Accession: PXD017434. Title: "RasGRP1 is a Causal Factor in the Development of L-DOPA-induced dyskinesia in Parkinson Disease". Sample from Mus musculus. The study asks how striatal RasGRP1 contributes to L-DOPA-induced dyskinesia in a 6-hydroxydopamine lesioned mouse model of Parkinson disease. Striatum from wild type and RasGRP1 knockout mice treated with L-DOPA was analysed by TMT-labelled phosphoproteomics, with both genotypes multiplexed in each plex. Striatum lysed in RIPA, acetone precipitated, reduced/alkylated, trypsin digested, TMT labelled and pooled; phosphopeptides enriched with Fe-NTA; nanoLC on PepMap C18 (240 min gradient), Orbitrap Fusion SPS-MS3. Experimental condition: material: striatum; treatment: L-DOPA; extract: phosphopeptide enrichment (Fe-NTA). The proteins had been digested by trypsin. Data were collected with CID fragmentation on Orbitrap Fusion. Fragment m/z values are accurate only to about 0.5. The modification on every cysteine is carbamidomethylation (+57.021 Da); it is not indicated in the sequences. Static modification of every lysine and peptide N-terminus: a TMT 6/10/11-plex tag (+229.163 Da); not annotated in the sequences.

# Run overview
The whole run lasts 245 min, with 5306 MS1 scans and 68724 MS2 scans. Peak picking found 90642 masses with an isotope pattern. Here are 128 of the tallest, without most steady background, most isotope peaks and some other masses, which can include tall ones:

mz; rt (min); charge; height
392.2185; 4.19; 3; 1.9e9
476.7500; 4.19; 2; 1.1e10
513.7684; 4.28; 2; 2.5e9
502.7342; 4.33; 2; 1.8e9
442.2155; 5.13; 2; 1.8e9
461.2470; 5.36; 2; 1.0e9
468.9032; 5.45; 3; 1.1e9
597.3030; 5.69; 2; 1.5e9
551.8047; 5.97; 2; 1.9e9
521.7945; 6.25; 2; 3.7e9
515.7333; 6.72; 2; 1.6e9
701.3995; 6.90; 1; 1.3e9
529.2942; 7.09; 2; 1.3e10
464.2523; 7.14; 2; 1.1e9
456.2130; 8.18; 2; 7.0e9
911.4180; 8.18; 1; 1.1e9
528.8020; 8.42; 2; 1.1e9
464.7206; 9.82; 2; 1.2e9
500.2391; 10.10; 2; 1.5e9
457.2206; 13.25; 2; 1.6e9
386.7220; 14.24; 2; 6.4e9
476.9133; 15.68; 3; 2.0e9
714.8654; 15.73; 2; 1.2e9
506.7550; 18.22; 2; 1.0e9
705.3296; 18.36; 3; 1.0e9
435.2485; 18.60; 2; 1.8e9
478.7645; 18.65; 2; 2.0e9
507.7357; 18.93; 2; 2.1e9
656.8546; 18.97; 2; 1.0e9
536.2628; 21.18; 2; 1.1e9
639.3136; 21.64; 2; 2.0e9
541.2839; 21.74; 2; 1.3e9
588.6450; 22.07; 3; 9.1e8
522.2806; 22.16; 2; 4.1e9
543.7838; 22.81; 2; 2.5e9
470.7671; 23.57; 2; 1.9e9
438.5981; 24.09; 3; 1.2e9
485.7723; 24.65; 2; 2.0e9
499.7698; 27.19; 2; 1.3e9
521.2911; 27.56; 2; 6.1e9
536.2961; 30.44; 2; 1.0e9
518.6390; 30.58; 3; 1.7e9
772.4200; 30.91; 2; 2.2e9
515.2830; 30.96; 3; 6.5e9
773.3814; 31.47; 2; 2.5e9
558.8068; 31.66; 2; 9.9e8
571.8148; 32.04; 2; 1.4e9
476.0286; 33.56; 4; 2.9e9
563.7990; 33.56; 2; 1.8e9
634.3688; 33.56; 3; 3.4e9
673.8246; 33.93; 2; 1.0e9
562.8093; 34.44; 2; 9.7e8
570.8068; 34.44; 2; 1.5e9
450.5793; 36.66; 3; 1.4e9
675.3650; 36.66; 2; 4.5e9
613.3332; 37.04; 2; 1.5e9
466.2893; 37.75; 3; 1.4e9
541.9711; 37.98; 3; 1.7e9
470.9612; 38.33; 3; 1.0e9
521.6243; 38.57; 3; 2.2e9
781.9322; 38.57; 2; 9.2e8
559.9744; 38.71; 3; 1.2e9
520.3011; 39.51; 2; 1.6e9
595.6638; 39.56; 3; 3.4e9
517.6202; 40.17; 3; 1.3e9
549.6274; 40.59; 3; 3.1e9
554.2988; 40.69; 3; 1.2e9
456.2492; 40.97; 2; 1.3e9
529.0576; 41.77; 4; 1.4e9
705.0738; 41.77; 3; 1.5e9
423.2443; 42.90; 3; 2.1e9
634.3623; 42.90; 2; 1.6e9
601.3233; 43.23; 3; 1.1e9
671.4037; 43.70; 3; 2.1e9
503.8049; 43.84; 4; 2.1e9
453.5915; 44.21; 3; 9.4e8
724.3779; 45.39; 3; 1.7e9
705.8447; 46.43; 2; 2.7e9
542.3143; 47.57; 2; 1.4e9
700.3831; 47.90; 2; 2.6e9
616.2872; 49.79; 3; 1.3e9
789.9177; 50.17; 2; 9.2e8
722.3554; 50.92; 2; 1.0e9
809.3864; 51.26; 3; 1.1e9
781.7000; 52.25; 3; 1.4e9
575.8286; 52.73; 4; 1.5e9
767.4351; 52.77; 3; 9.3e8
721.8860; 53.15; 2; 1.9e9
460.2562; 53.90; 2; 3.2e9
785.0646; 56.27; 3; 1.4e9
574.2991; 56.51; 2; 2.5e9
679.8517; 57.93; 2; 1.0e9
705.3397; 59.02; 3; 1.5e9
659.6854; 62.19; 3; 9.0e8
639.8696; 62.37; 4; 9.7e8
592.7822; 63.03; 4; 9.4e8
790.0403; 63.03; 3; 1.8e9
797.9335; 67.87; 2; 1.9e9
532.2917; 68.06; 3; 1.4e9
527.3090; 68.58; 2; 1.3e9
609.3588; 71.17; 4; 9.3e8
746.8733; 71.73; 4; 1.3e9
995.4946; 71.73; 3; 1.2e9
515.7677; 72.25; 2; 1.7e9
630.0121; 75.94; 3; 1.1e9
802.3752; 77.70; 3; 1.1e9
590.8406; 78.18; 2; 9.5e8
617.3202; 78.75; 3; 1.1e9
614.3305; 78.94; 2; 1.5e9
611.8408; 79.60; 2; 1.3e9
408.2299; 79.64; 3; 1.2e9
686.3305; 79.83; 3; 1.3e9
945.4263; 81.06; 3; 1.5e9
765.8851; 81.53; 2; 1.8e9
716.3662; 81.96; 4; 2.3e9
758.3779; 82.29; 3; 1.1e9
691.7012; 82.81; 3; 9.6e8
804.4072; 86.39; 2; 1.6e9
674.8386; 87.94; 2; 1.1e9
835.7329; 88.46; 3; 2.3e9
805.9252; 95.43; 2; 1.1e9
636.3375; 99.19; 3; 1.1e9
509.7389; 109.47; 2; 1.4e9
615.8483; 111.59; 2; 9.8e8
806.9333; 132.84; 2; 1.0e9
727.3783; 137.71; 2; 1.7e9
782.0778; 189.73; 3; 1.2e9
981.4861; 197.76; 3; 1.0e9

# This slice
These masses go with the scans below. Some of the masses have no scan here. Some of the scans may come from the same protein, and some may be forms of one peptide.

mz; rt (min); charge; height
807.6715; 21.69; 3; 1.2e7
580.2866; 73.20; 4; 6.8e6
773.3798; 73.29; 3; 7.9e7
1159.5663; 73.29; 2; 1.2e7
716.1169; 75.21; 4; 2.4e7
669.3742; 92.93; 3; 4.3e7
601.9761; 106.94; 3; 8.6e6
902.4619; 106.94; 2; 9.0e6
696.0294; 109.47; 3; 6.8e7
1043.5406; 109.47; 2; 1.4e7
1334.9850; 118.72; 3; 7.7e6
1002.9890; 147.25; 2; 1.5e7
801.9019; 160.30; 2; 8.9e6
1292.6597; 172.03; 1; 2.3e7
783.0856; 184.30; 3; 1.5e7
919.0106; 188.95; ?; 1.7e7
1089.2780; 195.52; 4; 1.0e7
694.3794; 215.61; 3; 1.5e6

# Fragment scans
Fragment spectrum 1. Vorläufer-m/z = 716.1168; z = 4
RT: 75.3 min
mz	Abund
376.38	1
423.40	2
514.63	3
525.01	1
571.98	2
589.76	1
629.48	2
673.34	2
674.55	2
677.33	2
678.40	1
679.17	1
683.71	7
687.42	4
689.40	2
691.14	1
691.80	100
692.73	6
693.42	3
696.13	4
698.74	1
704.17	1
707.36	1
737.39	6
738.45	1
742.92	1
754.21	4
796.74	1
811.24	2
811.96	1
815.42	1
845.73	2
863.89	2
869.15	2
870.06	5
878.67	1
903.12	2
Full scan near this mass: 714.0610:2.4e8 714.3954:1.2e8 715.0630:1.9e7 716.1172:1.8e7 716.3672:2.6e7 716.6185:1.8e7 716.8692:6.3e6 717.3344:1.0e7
Possible peptides: {"EKEIS[+79.9663]DDEAEEEKGEK": "near certain, 99%"}
Peak identities: 691.80: p-98^4+, 514.63: b5-98^2+, 689.40: y8^2+, 869.15: y11^2+

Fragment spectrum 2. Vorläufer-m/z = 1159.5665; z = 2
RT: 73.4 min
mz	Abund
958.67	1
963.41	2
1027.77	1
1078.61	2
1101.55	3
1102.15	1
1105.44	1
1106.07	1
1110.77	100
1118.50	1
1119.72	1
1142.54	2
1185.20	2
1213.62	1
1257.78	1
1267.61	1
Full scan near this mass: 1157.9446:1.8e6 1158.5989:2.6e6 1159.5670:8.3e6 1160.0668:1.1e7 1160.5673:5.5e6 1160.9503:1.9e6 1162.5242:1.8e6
Possible peptides: {"EKEIS[+79.9663]DDEAEEEK": "very likely, 90%"}
Peak identities: 1110.77: p-98^2+, 963.41: y6, 1257.78: b7-98, 1027.77: b5-98

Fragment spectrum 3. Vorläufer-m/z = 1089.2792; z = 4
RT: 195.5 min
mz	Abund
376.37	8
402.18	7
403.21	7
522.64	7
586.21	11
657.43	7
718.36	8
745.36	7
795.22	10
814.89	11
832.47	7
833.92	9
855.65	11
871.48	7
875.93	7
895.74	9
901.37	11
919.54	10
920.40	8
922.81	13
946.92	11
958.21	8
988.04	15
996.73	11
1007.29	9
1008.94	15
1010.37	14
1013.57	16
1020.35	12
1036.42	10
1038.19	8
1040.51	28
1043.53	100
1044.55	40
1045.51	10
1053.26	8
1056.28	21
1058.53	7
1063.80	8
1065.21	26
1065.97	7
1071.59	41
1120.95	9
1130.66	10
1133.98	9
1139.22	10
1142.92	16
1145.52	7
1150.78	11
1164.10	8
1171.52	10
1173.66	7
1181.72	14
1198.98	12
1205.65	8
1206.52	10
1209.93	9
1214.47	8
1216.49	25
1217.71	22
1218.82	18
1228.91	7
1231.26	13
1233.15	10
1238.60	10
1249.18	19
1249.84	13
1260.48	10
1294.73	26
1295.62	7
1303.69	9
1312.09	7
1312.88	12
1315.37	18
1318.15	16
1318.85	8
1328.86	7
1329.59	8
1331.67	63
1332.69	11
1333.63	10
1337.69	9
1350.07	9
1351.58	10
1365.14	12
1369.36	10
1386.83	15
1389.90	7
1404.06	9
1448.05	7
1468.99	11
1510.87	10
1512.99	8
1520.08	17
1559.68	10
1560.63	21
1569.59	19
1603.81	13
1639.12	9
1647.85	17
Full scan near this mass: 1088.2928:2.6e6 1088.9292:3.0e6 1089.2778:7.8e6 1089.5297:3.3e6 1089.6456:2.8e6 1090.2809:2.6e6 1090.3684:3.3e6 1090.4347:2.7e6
Possible peptides: {"SSQGS[+79.9663]SMEIDPQATEPGQLRPDDSLTVSSPFAAAIAGAVR isolated at M+1": "long shot, 25%", "SS[+79.9663]QGSSMEIDPQATEPGQLRPDDSLTVSSPFAAAIAGAVR isolated at M+1": "long shot, 25%", "SSQGSS[+79.9663]MEIDPQATEPGQLRPDDSLTVSSPFAAAIAGAVR isolated at M+1": "long shot, 20%", "S[+79.9663]SQGSSMEIDPQATEPGQLRPDDSLTVSSPFAAAIAGAVR isolated at M+1": "long shot, 10%"}
Positional isomers that this scan does not fully resolve.
Peak identities, assuming the first: 1043.53: y11, 1331.67: b10, 1044.55: y11 iso1, 1216.49: b9, 1569.59: y31^2+, 1520.08: b27-98^2+, 1468.99: b25^2+, 586.21: y6, 1332.69: b10 iso1, 1130.66: y12, 376.37: a2, 745.36: b6-98, 402.18: y4, 875.93: y26^3+, 657.43: y7, 522.64: y11^2+

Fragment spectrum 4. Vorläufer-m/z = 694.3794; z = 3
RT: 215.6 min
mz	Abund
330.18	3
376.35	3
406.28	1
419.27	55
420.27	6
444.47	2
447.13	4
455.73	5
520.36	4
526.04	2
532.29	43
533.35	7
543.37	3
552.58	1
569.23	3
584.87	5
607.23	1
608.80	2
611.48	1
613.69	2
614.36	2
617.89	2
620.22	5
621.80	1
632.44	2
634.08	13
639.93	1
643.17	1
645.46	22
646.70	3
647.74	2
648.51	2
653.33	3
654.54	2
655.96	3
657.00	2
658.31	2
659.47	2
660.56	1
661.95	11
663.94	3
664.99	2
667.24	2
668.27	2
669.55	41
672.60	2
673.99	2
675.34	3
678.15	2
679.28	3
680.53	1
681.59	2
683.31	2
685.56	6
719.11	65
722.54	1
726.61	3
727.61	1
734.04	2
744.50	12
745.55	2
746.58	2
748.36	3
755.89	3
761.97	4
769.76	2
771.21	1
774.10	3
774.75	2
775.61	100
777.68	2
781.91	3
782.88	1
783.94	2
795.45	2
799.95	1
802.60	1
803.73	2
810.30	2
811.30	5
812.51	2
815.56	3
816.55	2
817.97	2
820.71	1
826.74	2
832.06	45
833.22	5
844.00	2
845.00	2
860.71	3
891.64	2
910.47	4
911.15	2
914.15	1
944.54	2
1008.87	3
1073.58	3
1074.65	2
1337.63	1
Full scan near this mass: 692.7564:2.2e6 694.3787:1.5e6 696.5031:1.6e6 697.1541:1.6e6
Possible peptides: {"TIVAAGS[+79.9663]VEEAVILPFR": "near certain, 99%"}
Peak identities: 775.61: b13^2+, 719.11: b12^2+, 419.27: y3, 832.06: b14^2+, 532.29: y4, 669.55: b11^2+, 645.46: y5, 634.08: b10^2+, 744.50: y6, 533.35: y4 iso1, 420.27: y3 iso1, 584.87: b10-98^2+, 520.36: b9-98^2+, 543.37: b3, 1073.58: y9, 815.56: y7, 745.55: y6 iso1, 944.54: y8, 1074.65: y9 iso1

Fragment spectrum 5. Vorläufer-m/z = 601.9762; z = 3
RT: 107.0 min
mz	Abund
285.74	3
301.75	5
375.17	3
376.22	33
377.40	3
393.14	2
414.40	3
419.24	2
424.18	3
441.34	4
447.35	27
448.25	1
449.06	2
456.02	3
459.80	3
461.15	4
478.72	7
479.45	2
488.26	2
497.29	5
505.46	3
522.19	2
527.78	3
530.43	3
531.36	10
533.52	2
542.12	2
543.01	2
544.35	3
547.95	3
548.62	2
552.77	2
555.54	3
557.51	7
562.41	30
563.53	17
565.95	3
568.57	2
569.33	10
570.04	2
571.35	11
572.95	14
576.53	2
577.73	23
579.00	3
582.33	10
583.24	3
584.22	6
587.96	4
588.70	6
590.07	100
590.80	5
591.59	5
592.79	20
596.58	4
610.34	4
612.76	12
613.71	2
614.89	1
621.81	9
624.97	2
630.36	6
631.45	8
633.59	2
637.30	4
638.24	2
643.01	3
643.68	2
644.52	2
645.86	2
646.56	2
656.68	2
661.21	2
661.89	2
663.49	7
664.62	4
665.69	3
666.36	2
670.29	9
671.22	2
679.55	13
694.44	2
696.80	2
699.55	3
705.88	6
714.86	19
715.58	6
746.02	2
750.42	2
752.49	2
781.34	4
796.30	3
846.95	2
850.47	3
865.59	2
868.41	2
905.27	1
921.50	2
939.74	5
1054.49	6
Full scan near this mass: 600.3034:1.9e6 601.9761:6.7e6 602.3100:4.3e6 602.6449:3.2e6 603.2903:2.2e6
Possible peptides: {"ALS[+79.9663]LSSADSTDAK": "very likely, 85%", "ALSLS[+79.9663]SADSTDAK": "long shot, 10%"}
Positional isomers that this scan does not fully resolve.
Peak identities, assuming the first: 376.22: y1, 562.41: y3, 447.35: y2, 714.86: b12^2+, 572.95: b10-98^2+, 679.55: b11^2+, 612.76: y10^2+ or b10-18^2+, 571.35: b9^2+, 569.33: p-98^3+, 670.29: b11-18^2+, 621.81: b10^2+, 663.49: y4, 1054.49: b8, 781.34: b5, 664.62: y4 iso1, 414.40: b2, 377.40: y1 iso1, 865.59: y6, 694.44: b4, 448.25: y2 iso1

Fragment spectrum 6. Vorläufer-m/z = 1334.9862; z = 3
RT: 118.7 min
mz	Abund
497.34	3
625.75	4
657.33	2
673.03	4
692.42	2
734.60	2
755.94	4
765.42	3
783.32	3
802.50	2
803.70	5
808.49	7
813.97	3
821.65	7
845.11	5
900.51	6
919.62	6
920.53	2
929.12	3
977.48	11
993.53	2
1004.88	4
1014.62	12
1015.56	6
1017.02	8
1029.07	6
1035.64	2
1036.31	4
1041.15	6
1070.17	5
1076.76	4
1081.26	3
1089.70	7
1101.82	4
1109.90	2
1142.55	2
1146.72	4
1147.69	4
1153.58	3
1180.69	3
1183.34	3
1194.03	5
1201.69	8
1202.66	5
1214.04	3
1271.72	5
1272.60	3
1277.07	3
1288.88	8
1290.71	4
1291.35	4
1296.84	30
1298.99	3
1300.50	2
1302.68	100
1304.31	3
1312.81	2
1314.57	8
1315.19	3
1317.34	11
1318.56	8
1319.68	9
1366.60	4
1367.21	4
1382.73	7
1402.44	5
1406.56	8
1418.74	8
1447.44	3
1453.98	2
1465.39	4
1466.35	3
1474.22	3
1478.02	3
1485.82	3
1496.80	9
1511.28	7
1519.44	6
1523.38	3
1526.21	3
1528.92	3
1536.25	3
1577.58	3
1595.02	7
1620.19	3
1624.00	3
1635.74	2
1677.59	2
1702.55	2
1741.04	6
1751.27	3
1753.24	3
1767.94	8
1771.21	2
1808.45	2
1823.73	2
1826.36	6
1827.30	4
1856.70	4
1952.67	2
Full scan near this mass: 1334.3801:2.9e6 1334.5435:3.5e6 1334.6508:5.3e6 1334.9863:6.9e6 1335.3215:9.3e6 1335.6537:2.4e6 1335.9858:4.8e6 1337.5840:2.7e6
Possible peptides: {"GSPGSIQGTPCPGTQLGPQPAASPSQLPADQS[+79.9663]PHTLR isolated at M+1": "likely, 80%", "GSPGSIQGTPCPGTQLGPQPAASPSQLPADQSPHT[+79.9663]LR isolated at M+1": "long shot, 10%"}
Positional isomers that this scan does not fully resolve.
Peak identities, assuming the first: 1296.84: y11-18, 1014.62: b9, 1317.34: y26-98^2+, 1314.57: y11, 1201.69: y10, 1089.70: y20^2+, 1271.72: b11, 1202.66: y10 iso1, 1528.92: y14-98, 1272.60: b11 iso1, 692.42: y6-98

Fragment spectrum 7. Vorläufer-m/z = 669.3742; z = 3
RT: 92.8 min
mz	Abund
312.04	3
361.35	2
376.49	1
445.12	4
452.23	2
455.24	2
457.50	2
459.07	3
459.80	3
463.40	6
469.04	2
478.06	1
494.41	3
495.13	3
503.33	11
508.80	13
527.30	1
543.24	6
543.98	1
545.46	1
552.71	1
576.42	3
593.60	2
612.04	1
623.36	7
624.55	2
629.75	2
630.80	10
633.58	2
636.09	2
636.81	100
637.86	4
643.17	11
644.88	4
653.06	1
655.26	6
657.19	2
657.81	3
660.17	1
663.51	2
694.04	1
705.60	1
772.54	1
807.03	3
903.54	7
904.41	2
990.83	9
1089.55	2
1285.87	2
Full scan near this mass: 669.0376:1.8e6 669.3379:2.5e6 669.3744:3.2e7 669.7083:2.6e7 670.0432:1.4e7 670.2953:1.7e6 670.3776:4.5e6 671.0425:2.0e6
Possible peptides: {"RAPS[+79.9663]PVVSPTELSK": "near certain, 99%"}
Peak identities: 636.81: p-98^3+, 508.80: b7^2+, 643.17: b10-17^2+ or y10^2+, 503.33: b8-98^2+, 990.83: y7, 623.36: b4-98, 903.54: y6, 463.40: y2, 576.42: y3, 807.03: b13-18^2+, 904.41: y6 iso1, 457.50: b2, 624.55: b4-98 iso1, 1285.87: y10

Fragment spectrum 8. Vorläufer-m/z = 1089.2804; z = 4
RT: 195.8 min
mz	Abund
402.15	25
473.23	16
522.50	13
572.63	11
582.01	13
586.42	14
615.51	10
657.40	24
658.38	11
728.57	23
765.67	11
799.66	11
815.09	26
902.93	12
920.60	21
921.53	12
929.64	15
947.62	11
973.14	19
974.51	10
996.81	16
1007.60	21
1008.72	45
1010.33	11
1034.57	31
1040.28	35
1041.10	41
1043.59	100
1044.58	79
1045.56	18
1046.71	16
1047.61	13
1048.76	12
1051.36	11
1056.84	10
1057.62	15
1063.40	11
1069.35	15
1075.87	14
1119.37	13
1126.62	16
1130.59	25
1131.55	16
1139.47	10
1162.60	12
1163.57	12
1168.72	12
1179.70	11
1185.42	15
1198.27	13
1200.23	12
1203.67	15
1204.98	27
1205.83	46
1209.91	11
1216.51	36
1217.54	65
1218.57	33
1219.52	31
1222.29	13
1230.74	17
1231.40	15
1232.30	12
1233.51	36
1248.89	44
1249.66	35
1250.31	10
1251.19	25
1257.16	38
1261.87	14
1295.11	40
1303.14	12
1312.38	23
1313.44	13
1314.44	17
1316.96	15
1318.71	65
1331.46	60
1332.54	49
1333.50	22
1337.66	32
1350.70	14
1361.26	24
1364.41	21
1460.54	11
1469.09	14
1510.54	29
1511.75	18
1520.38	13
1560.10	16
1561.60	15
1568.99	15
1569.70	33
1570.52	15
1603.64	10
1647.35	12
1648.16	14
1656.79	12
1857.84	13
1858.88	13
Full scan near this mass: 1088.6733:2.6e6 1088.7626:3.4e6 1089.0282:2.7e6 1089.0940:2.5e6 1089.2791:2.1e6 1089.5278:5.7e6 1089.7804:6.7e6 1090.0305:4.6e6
Possible peptides: {"SS[+79.9663]QGSSMEIDPQATEPGQLRPDDSLTVSSPFAAAIAGAVR isolated at M+1": "long shot, 35%", "SSQGS[+79.9663]SMEIDPQATEPGQLRPDDSLTVSSPFAAAIAGAVR isolated at M+1": "long shot, 30%", "SSQGSS[+79.9663]MEIDPQATEPGQLRPDDSLTVSSPFAAAIAGAVR isolated at M+1": "long shot, 20%", "S[+79.9663]SQGSSMEIDPQATEPGQLRPDDSLTVSSPFAAAIAGAVR isolated at M+1": "long shot, 10%"}
Positional isomers that this scan does not fully resolve.
Peak identities, assuming the first: 1043.59: y11, 1044.58: y11 iso1, 1217.54: y13, 1331.46: b10, 1332.54: b10 iso1, 1248.89: y25^2+, 1216.51: b9, 1233.51: b10-98, 1218.57: y13 iso1, 1569.70: y31^2+, 1204.98: b20^2+ or b21-98^2+, 402.15: y4, 1130.59: y12, 657.40: y7, 728.57: y8, 973.14: y20^2+, 1314.44: b10-17, 1131.55: y12 iso1, 473.23: y5, 586.42: y6, 1469.09: b25^2+, 1858.88: b15 iso1, 1857.84: b15, 522.50: y11^2+, 1200.23: y24^2+ or y35^3+, 1051.36: y21^2+, 658.38: y7 iso1, 974.51: b7

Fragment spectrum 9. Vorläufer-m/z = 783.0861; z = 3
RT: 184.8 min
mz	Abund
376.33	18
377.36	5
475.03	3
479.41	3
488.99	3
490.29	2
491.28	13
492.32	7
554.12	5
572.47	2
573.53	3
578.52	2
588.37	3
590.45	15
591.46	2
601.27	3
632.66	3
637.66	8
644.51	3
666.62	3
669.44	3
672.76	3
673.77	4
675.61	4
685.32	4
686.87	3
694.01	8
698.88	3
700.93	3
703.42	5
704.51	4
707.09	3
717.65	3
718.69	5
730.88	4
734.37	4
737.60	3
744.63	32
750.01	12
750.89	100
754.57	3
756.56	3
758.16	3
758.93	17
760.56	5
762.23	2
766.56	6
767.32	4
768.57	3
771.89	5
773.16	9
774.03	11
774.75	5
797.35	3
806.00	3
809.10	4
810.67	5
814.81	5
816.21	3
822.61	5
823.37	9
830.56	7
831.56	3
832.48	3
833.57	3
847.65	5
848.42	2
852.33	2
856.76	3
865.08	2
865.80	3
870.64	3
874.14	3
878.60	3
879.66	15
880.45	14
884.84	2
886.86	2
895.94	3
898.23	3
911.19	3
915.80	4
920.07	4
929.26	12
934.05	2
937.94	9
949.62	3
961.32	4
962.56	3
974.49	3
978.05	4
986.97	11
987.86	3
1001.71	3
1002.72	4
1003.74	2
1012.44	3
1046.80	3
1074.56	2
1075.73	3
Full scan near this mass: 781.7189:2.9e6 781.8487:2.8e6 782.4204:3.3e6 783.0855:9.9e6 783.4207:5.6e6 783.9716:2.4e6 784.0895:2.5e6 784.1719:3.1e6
Possible peptides: {"SKSMT[+79.9663]AELEELVDK": "toss-up, 40%", "SKS[+79.9663]MTAELEELVDK": "long shot, 35%", "S[+79.9663]KSMTAELEELVDK": "long shot, 20%"}
Positional isomers that this scan does not fully resolve.
Peak identities, assuming the first: 750.89: p-98^3+, 744.63: b3-17 or y11-98^2+, 376.33: y1, 879.66: b11^2+, 590.45: y3, 491.28: y2, 929.26: b12^2+, 986.97: b13^2+, 774.03: b10-98^2+, 823.37: b10^2+, 937.94: b13-98^2+, 637.66: b7^2+ or y9^2+, 694.01: b8^2+, 703.42: y4, 377.36: y1 iso1, 591.46: y3 iso1, 1074.56: y7

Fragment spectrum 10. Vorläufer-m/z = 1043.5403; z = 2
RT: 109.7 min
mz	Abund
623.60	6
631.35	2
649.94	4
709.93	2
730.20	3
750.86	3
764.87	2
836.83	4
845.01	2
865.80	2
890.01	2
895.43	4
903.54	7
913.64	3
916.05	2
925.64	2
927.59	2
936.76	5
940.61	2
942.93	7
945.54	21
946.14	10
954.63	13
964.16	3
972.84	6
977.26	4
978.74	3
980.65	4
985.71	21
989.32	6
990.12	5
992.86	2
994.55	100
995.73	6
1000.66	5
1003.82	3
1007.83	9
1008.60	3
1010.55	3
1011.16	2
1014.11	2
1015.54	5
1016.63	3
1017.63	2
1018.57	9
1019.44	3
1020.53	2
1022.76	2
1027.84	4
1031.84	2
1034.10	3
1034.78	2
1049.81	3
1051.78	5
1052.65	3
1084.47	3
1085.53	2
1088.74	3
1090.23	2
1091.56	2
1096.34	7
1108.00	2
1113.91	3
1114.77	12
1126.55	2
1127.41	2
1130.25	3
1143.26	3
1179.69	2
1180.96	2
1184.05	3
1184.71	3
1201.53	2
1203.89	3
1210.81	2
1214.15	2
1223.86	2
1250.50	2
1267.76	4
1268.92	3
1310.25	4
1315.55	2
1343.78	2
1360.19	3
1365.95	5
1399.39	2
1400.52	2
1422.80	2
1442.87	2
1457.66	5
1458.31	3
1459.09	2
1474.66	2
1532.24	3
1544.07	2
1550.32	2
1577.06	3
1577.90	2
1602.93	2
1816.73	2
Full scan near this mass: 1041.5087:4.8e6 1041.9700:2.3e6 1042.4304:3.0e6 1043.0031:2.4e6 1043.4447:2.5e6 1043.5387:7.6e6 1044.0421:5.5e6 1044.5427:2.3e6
Possible peptides: {"RAPS[+79.9663]PVVS[+79.9663]PTELSK": "very likely, 85%"}
Peak identities: 994.55: p-98^2+, 903.54: y6, 1267.76: y10-98, 1268.92: y10-98 iso1, 1602.93: y13-98, 1085.53: b8-98

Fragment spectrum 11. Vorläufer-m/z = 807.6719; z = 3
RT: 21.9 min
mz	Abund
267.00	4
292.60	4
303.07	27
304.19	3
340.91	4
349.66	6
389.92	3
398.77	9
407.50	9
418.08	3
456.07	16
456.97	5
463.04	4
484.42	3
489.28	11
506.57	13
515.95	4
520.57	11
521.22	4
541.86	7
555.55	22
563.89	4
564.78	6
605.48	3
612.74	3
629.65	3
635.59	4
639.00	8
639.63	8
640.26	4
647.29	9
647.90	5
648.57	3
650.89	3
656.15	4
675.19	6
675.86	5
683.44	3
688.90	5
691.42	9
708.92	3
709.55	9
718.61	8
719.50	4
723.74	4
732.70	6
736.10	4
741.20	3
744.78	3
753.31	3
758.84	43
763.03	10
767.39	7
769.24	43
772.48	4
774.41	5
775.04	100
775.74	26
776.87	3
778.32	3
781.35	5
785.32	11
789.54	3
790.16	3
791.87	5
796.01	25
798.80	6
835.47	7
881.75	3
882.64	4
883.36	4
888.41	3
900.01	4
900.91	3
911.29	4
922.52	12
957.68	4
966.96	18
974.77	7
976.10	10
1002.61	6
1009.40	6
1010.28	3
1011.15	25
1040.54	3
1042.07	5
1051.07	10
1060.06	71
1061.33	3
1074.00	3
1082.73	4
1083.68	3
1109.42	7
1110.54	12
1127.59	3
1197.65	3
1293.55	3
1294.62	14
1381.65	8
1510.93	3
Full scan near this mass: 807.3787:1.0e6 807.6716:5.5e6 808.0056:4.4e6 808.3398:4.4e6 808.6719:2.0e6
Possible peptides: {"QRS[+79.9663]DDESPSTSSGSSDADQR": "near certain, 99%"}
Peak identities: 775.04: p-98^3+, 1060.06: b18^2+, 303.07: y2 or y5^2+, 1011.15: b18-98^2+, 555.55: y11^2+ or b7-18^2+, 966.96: b16^2+, 456.07: b5^2+, 1294.62: y13, 922.52: y9, 1110.54: y11, 489.28: y4, 785.32: b12-18^2+ or b12-17^2+, 1051.07: b18-18^2+, 398.77: b4^2+, 407.50: b5-98^2+, 691.42: y6 or y14^2+, 1381.65: y14, 835.47: y8, 1002.61: b17^2+, 1009.40: y10, 911.29: b5, 563.89: b8-98^2+, 1010.28: y10 iso1, 1127.59: b7, 1040.54: b6, 1293.55: b9-18, 1197.65: y12

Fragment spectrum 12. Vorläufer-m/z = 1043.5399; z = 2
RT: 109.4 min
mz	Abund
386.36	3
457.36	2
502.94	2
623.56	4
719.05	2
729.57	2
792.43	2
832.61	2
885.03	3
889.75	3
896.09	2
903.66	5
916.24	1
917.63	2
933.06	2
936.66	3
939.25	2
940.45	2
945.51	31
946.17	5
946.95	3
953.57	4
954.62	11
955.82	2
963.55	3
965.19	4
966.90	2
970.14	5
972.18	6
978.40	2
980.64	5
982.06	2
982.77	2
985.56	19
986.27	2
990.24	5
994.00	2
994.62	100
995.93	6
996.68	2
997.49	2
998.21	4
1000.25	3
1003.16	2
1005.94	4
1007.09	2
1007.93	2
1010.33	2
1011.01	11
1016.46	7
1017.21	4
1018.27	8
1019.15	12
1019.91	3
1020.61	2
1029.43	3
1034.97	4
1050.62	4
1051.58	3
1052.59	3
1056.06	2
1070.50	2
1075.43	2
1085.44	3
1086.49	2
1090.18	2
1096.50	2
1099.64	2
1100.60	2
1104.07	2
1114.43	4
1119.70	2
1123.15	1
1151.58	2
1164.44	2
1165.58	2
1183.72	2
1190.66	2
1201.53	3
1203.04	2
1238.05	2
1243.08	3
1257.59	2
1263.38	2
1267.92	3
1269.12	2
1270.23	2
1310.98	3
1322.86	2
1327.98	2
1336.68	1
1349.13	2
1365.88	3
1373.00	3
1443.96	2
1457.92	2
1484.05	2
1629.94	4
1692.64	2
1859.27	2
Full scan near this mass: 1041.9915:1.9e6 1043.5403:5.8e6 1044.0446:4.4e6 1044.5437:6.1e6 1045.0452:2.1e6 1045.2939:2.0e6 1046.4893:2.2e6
Compared with scan 7, the neutral mass is about 79.96 Da heavier. Shared peaks include that scan's y6. Moved by the same mass: scan 7's y7 to 1070.50, y10 to 1365.88.
Possible peptides: {"RAPS[+79.9663]PVVS[+79.9663]PTELSK": "very likely, 90%"}
Peak identities: 994.62: p-98^2+, 1016.46: b7, 903.66: y6, 623.56: b4-98, 1629.94: y12, 1365.88: y10, 1267.92: y10-98, 386.36: b1, 1165.58: b8-18, 1070.50: y7, 1269.12: y10-98 iso1

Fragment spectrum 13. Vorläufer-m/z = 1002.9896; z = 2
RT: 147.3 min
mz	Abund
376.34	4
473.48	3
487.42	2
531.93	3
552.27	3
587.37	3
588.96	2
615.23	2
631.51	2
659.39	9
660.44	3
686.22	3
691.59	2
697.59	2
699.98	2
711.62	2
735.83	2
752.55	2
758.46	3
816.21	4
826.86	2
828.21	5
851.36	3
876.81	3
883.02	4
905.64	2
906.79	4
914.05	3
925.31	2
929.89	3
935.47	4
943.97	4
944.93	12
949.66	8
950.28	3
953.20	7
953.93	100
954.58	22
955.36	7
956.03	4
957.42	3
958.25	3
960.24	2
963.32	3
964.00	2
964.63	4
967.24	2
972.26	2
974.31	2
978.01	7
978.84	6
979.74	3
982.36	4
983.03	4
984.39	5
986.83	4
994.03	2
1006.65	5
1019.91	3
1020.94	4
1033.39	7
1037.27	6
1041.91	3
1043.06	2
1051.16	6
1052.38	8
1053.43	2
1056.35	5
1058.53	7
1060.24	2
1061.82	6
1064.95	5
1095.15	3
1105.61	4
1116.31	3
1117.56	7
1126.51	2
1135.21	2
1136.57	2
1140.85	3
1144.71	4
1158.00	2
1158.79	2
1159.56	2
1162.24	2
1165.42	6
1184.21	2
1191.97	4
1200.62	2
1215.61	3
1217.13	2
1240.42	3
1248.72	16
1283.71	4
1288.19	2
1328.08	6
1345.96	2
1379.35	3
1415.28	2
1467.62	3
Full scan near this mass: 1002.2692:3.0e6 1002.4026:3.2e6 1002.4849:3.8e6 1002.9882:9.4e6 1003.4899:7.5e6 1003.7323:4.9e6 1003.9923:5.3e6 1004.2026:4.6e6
Possible peptides: {"FNFESVPES[+79.9663]PGEK": "near certain, 98%"}
Peak identities: 953.93: p-98^2+, 954.58: y7-98, 1248.72: b9-98, 659.39: y4, 1052.38: y7, 1033.39: b7-17, 935.47: b6-18, 376.34: y1, 660.44: y4 iso1

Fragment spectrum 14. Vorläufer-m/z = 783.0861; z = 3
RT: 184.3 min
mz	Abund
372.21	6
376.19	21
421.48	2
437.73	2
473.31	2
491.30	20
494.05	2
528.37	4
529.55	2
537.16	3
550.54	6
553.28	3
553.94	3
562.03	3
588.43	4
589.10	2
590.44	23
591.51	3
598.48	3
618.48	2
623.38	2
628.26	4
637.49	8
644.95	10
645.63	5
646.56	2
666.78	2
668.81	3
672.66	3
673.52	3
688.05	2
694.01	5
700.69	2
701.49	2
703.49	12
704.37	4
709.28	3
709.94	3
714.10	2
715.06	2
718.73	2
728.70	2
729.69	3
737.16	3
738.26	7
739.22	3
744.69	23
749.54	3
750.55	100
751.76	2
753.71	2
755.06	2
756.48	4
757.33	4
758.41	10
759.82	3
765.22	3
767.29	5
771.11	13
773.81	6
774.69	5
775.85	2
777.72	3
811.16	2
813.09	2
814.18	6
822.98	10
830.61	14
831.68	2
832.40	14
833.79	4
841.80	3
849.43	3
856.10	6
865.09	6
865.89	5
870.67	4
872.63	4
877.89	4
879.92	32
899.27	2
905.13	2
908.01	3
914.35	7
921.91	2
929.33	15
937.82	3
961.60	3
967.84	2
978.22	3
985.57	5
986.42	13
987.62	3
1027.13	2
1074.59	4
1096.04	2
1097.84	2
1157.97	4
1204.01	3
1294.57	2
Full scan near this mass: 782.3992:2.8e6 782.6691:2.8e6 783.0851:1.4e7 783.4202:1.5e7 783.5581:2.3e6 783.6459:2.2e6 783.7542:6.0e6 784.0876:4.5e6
Possible peptides: {"SKS[+79.9663]MTAELEELVDK": "toss-up, 50%", "S[+79.9663]KSMTAELEELVDK": "toss-up, 45%"}
Positional isomers that this scan does not fully resolve.
Peak identities, assuming the first: 750.55: p-98^3+, 879.92: b11^2+ or b12-98^2+, 590.44: y3, 376.19: y1, 491.30: y2, 929.33: b12^2+, 830.61: b11-98^2+, 832.40: y5, 986.42: b13^2+, 703.49: y4, 758.41: b9^2+, 644.95: b8-98^2+, 822.98: b10^2+, 637.49: b7^2+, 372.21: b3-98^2+, 1074.59: y7, 588.43: b7-98^2+, 704.37: y4 iso1, 591.51: y3 iso1, 961.60: y6

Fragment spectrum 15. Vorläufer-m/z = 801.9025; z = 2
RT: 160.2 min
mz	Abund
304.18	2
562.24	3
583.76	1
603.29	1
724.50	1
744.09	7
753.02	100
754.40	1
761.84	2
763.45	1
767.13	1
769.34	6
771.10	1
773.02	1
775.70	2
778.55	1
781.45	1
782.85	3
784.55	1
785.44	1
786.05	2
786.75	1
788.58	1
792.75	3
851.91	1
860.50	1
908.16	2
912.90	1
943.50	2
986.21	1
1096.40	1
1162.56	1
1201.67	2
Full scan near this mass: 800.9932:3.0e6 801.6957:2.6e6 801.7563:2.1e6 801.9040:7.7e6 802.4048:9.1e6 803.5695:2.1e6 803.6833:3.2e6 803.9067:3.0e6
Possible peptides: {"IFLSGIT[+79.9663]EEER": "very likely, 90%", "IFLS[+79.9663]GITEEER": "long shot, 5%"}
Positional isomers that this scan does not fully resolve.
Peak identities, assuming the first: 753.02: p-98^2+, 562.24: y4, 792.75: p-18^2+, 943.50: b7-98, 1201.67: b9-98, 304.18: y2, 1162.56: y10-98

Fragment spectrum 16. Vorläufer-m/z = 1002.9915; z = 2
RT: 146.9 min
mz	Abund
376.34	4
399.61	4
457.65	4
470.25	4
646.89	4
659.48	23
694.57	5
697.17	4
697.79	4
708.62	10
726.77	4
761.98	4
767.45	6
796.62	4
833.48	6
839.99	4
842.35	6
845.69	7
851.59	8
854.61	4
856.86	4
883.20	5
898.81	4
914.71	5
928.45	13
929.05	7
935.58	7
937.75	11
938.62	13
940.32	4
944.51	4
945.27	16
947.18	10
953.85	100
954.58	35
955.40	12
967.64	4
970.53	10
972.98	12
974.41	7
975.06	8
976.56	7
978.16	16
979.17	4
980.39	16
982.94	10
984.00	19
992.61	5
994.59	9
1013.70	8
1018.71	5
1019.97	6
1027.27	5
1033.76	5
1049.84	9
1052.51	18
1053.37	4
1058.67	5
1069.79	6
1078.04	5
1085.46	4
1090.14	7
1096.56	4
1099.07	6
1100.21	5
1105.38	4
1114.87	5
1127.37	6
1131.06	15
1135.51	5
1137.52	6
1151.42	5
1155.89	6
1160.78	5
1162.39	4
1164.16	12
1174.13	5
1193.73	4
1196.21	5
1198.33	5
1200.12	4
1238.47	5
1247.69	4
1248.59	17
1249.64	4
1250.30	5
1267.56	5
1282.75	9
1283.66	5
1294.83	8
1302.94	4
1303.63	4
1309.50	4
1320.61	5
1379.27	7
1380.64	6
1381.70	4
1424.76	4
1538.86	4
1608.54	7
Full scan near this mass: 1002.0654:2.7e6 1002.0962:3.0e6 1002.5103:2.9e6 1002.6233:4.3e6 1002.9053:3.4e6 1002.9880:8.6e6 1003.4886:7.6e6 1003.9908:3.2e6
Same precursor as scan 13 and at about the same time. Recurring here: scan 13's y1, y4 and y7.
Possible peptides: {"FNFESVPES[+79.9663]PGEK": "near certain, 98%"}
Peak identities: 953.85: p-98^2+, 659.48: y4, 1052.51: y7, 1248.59: b9-98, 935.58: b6-18, 767.45: b4, 1249.64: b9-98 iso1, 854.61: b5, 376.34: y1, 1053.37: y7 iso1

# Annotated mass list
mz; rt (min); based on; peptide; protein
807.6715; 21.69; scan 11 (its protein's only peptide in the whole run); QRS[+79.9663]DDESPSTSSGSSDADQR; Ube2e3 (rests on one peptide)
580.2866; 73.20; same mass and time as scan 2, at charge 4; EKEIS[+79.9663]DDEAEEEK; Hsp90ab1
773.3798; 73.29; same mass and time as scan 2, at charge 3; EKEIS[+79.9663]DDEAEEEK; Hsp90ab1
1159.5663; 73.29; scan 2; EKEIS[+79.9663]DDEAEEEK; Hsp90ab1
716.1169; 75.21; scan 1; EKEIS[+79.9663]DDEAEEEKGEK; Hsp90ab1
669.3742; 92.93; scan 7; RAPS[+79.9663]PVVSPTELSK; Shank2
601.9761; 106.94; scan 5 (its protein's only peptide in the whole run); ALS[+79.9663]LSSADSTDAK (site uncertain); Prrc2b (rests on one peptide)
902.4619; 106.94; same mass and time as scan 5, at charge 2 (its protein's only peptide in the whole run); ALS[+79.9663]LSSADSTDAK (site uncertain); Prrc2b (rests on one peptide)
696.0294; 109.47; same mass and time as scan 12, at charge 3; RAPS[+79.9663]PVVS[+79.9663]PTELSK; Shank2
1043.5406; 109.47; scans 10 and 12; RAPS[+79.9663]PVVS[+79.9663]PTELSK; Shank2
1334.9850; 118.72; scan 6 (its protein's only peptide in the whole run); GSPGSIQGTPCPGTQLGPQPAASPSQLPADQS[+79.9663]PHTLR isolated at M+1 (site uncertain); Arhgap44 (rests on one peptide)
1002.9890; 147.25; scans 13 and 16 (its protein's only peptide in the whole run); FNFESVPES[+79.9663]PGEK; Trappc9 (rests on one peptide)
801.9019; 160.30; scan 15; IFLSGIT[+79.9663]EEER (site uncertain); Shank2
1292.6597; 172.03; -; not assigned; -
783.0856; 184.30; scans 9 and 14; SKS[+79.9663]MTAELEELVDK (site uncertain); a variant or close relative of Shank2
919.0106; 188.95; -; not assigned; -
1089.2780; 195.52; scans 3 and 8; SS[+79.9663]QGSSMEIDPQATEPGQLRPDDSLTVSSPFAAAIAGAVR isolated at M+1 (site uncertain); Shank2
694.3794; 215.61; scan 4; TIVAAGS[+79.9663]VEEAVILPFR; Shank2

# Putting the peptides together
- Scans 1 and 2: 2 peptides of Heat shock protein HSP 90-beta (Hsp90ab1, P11499). These scans cover residues 222-237 of its 724 residues.
- Scans 3, 4, 7, 8, 9, 10, 12, 14 and 15: 5 peptides of SH3 and multiple ankyrin repeat domains protein 2 (Shank2, Q80Z38) or of its close relatives.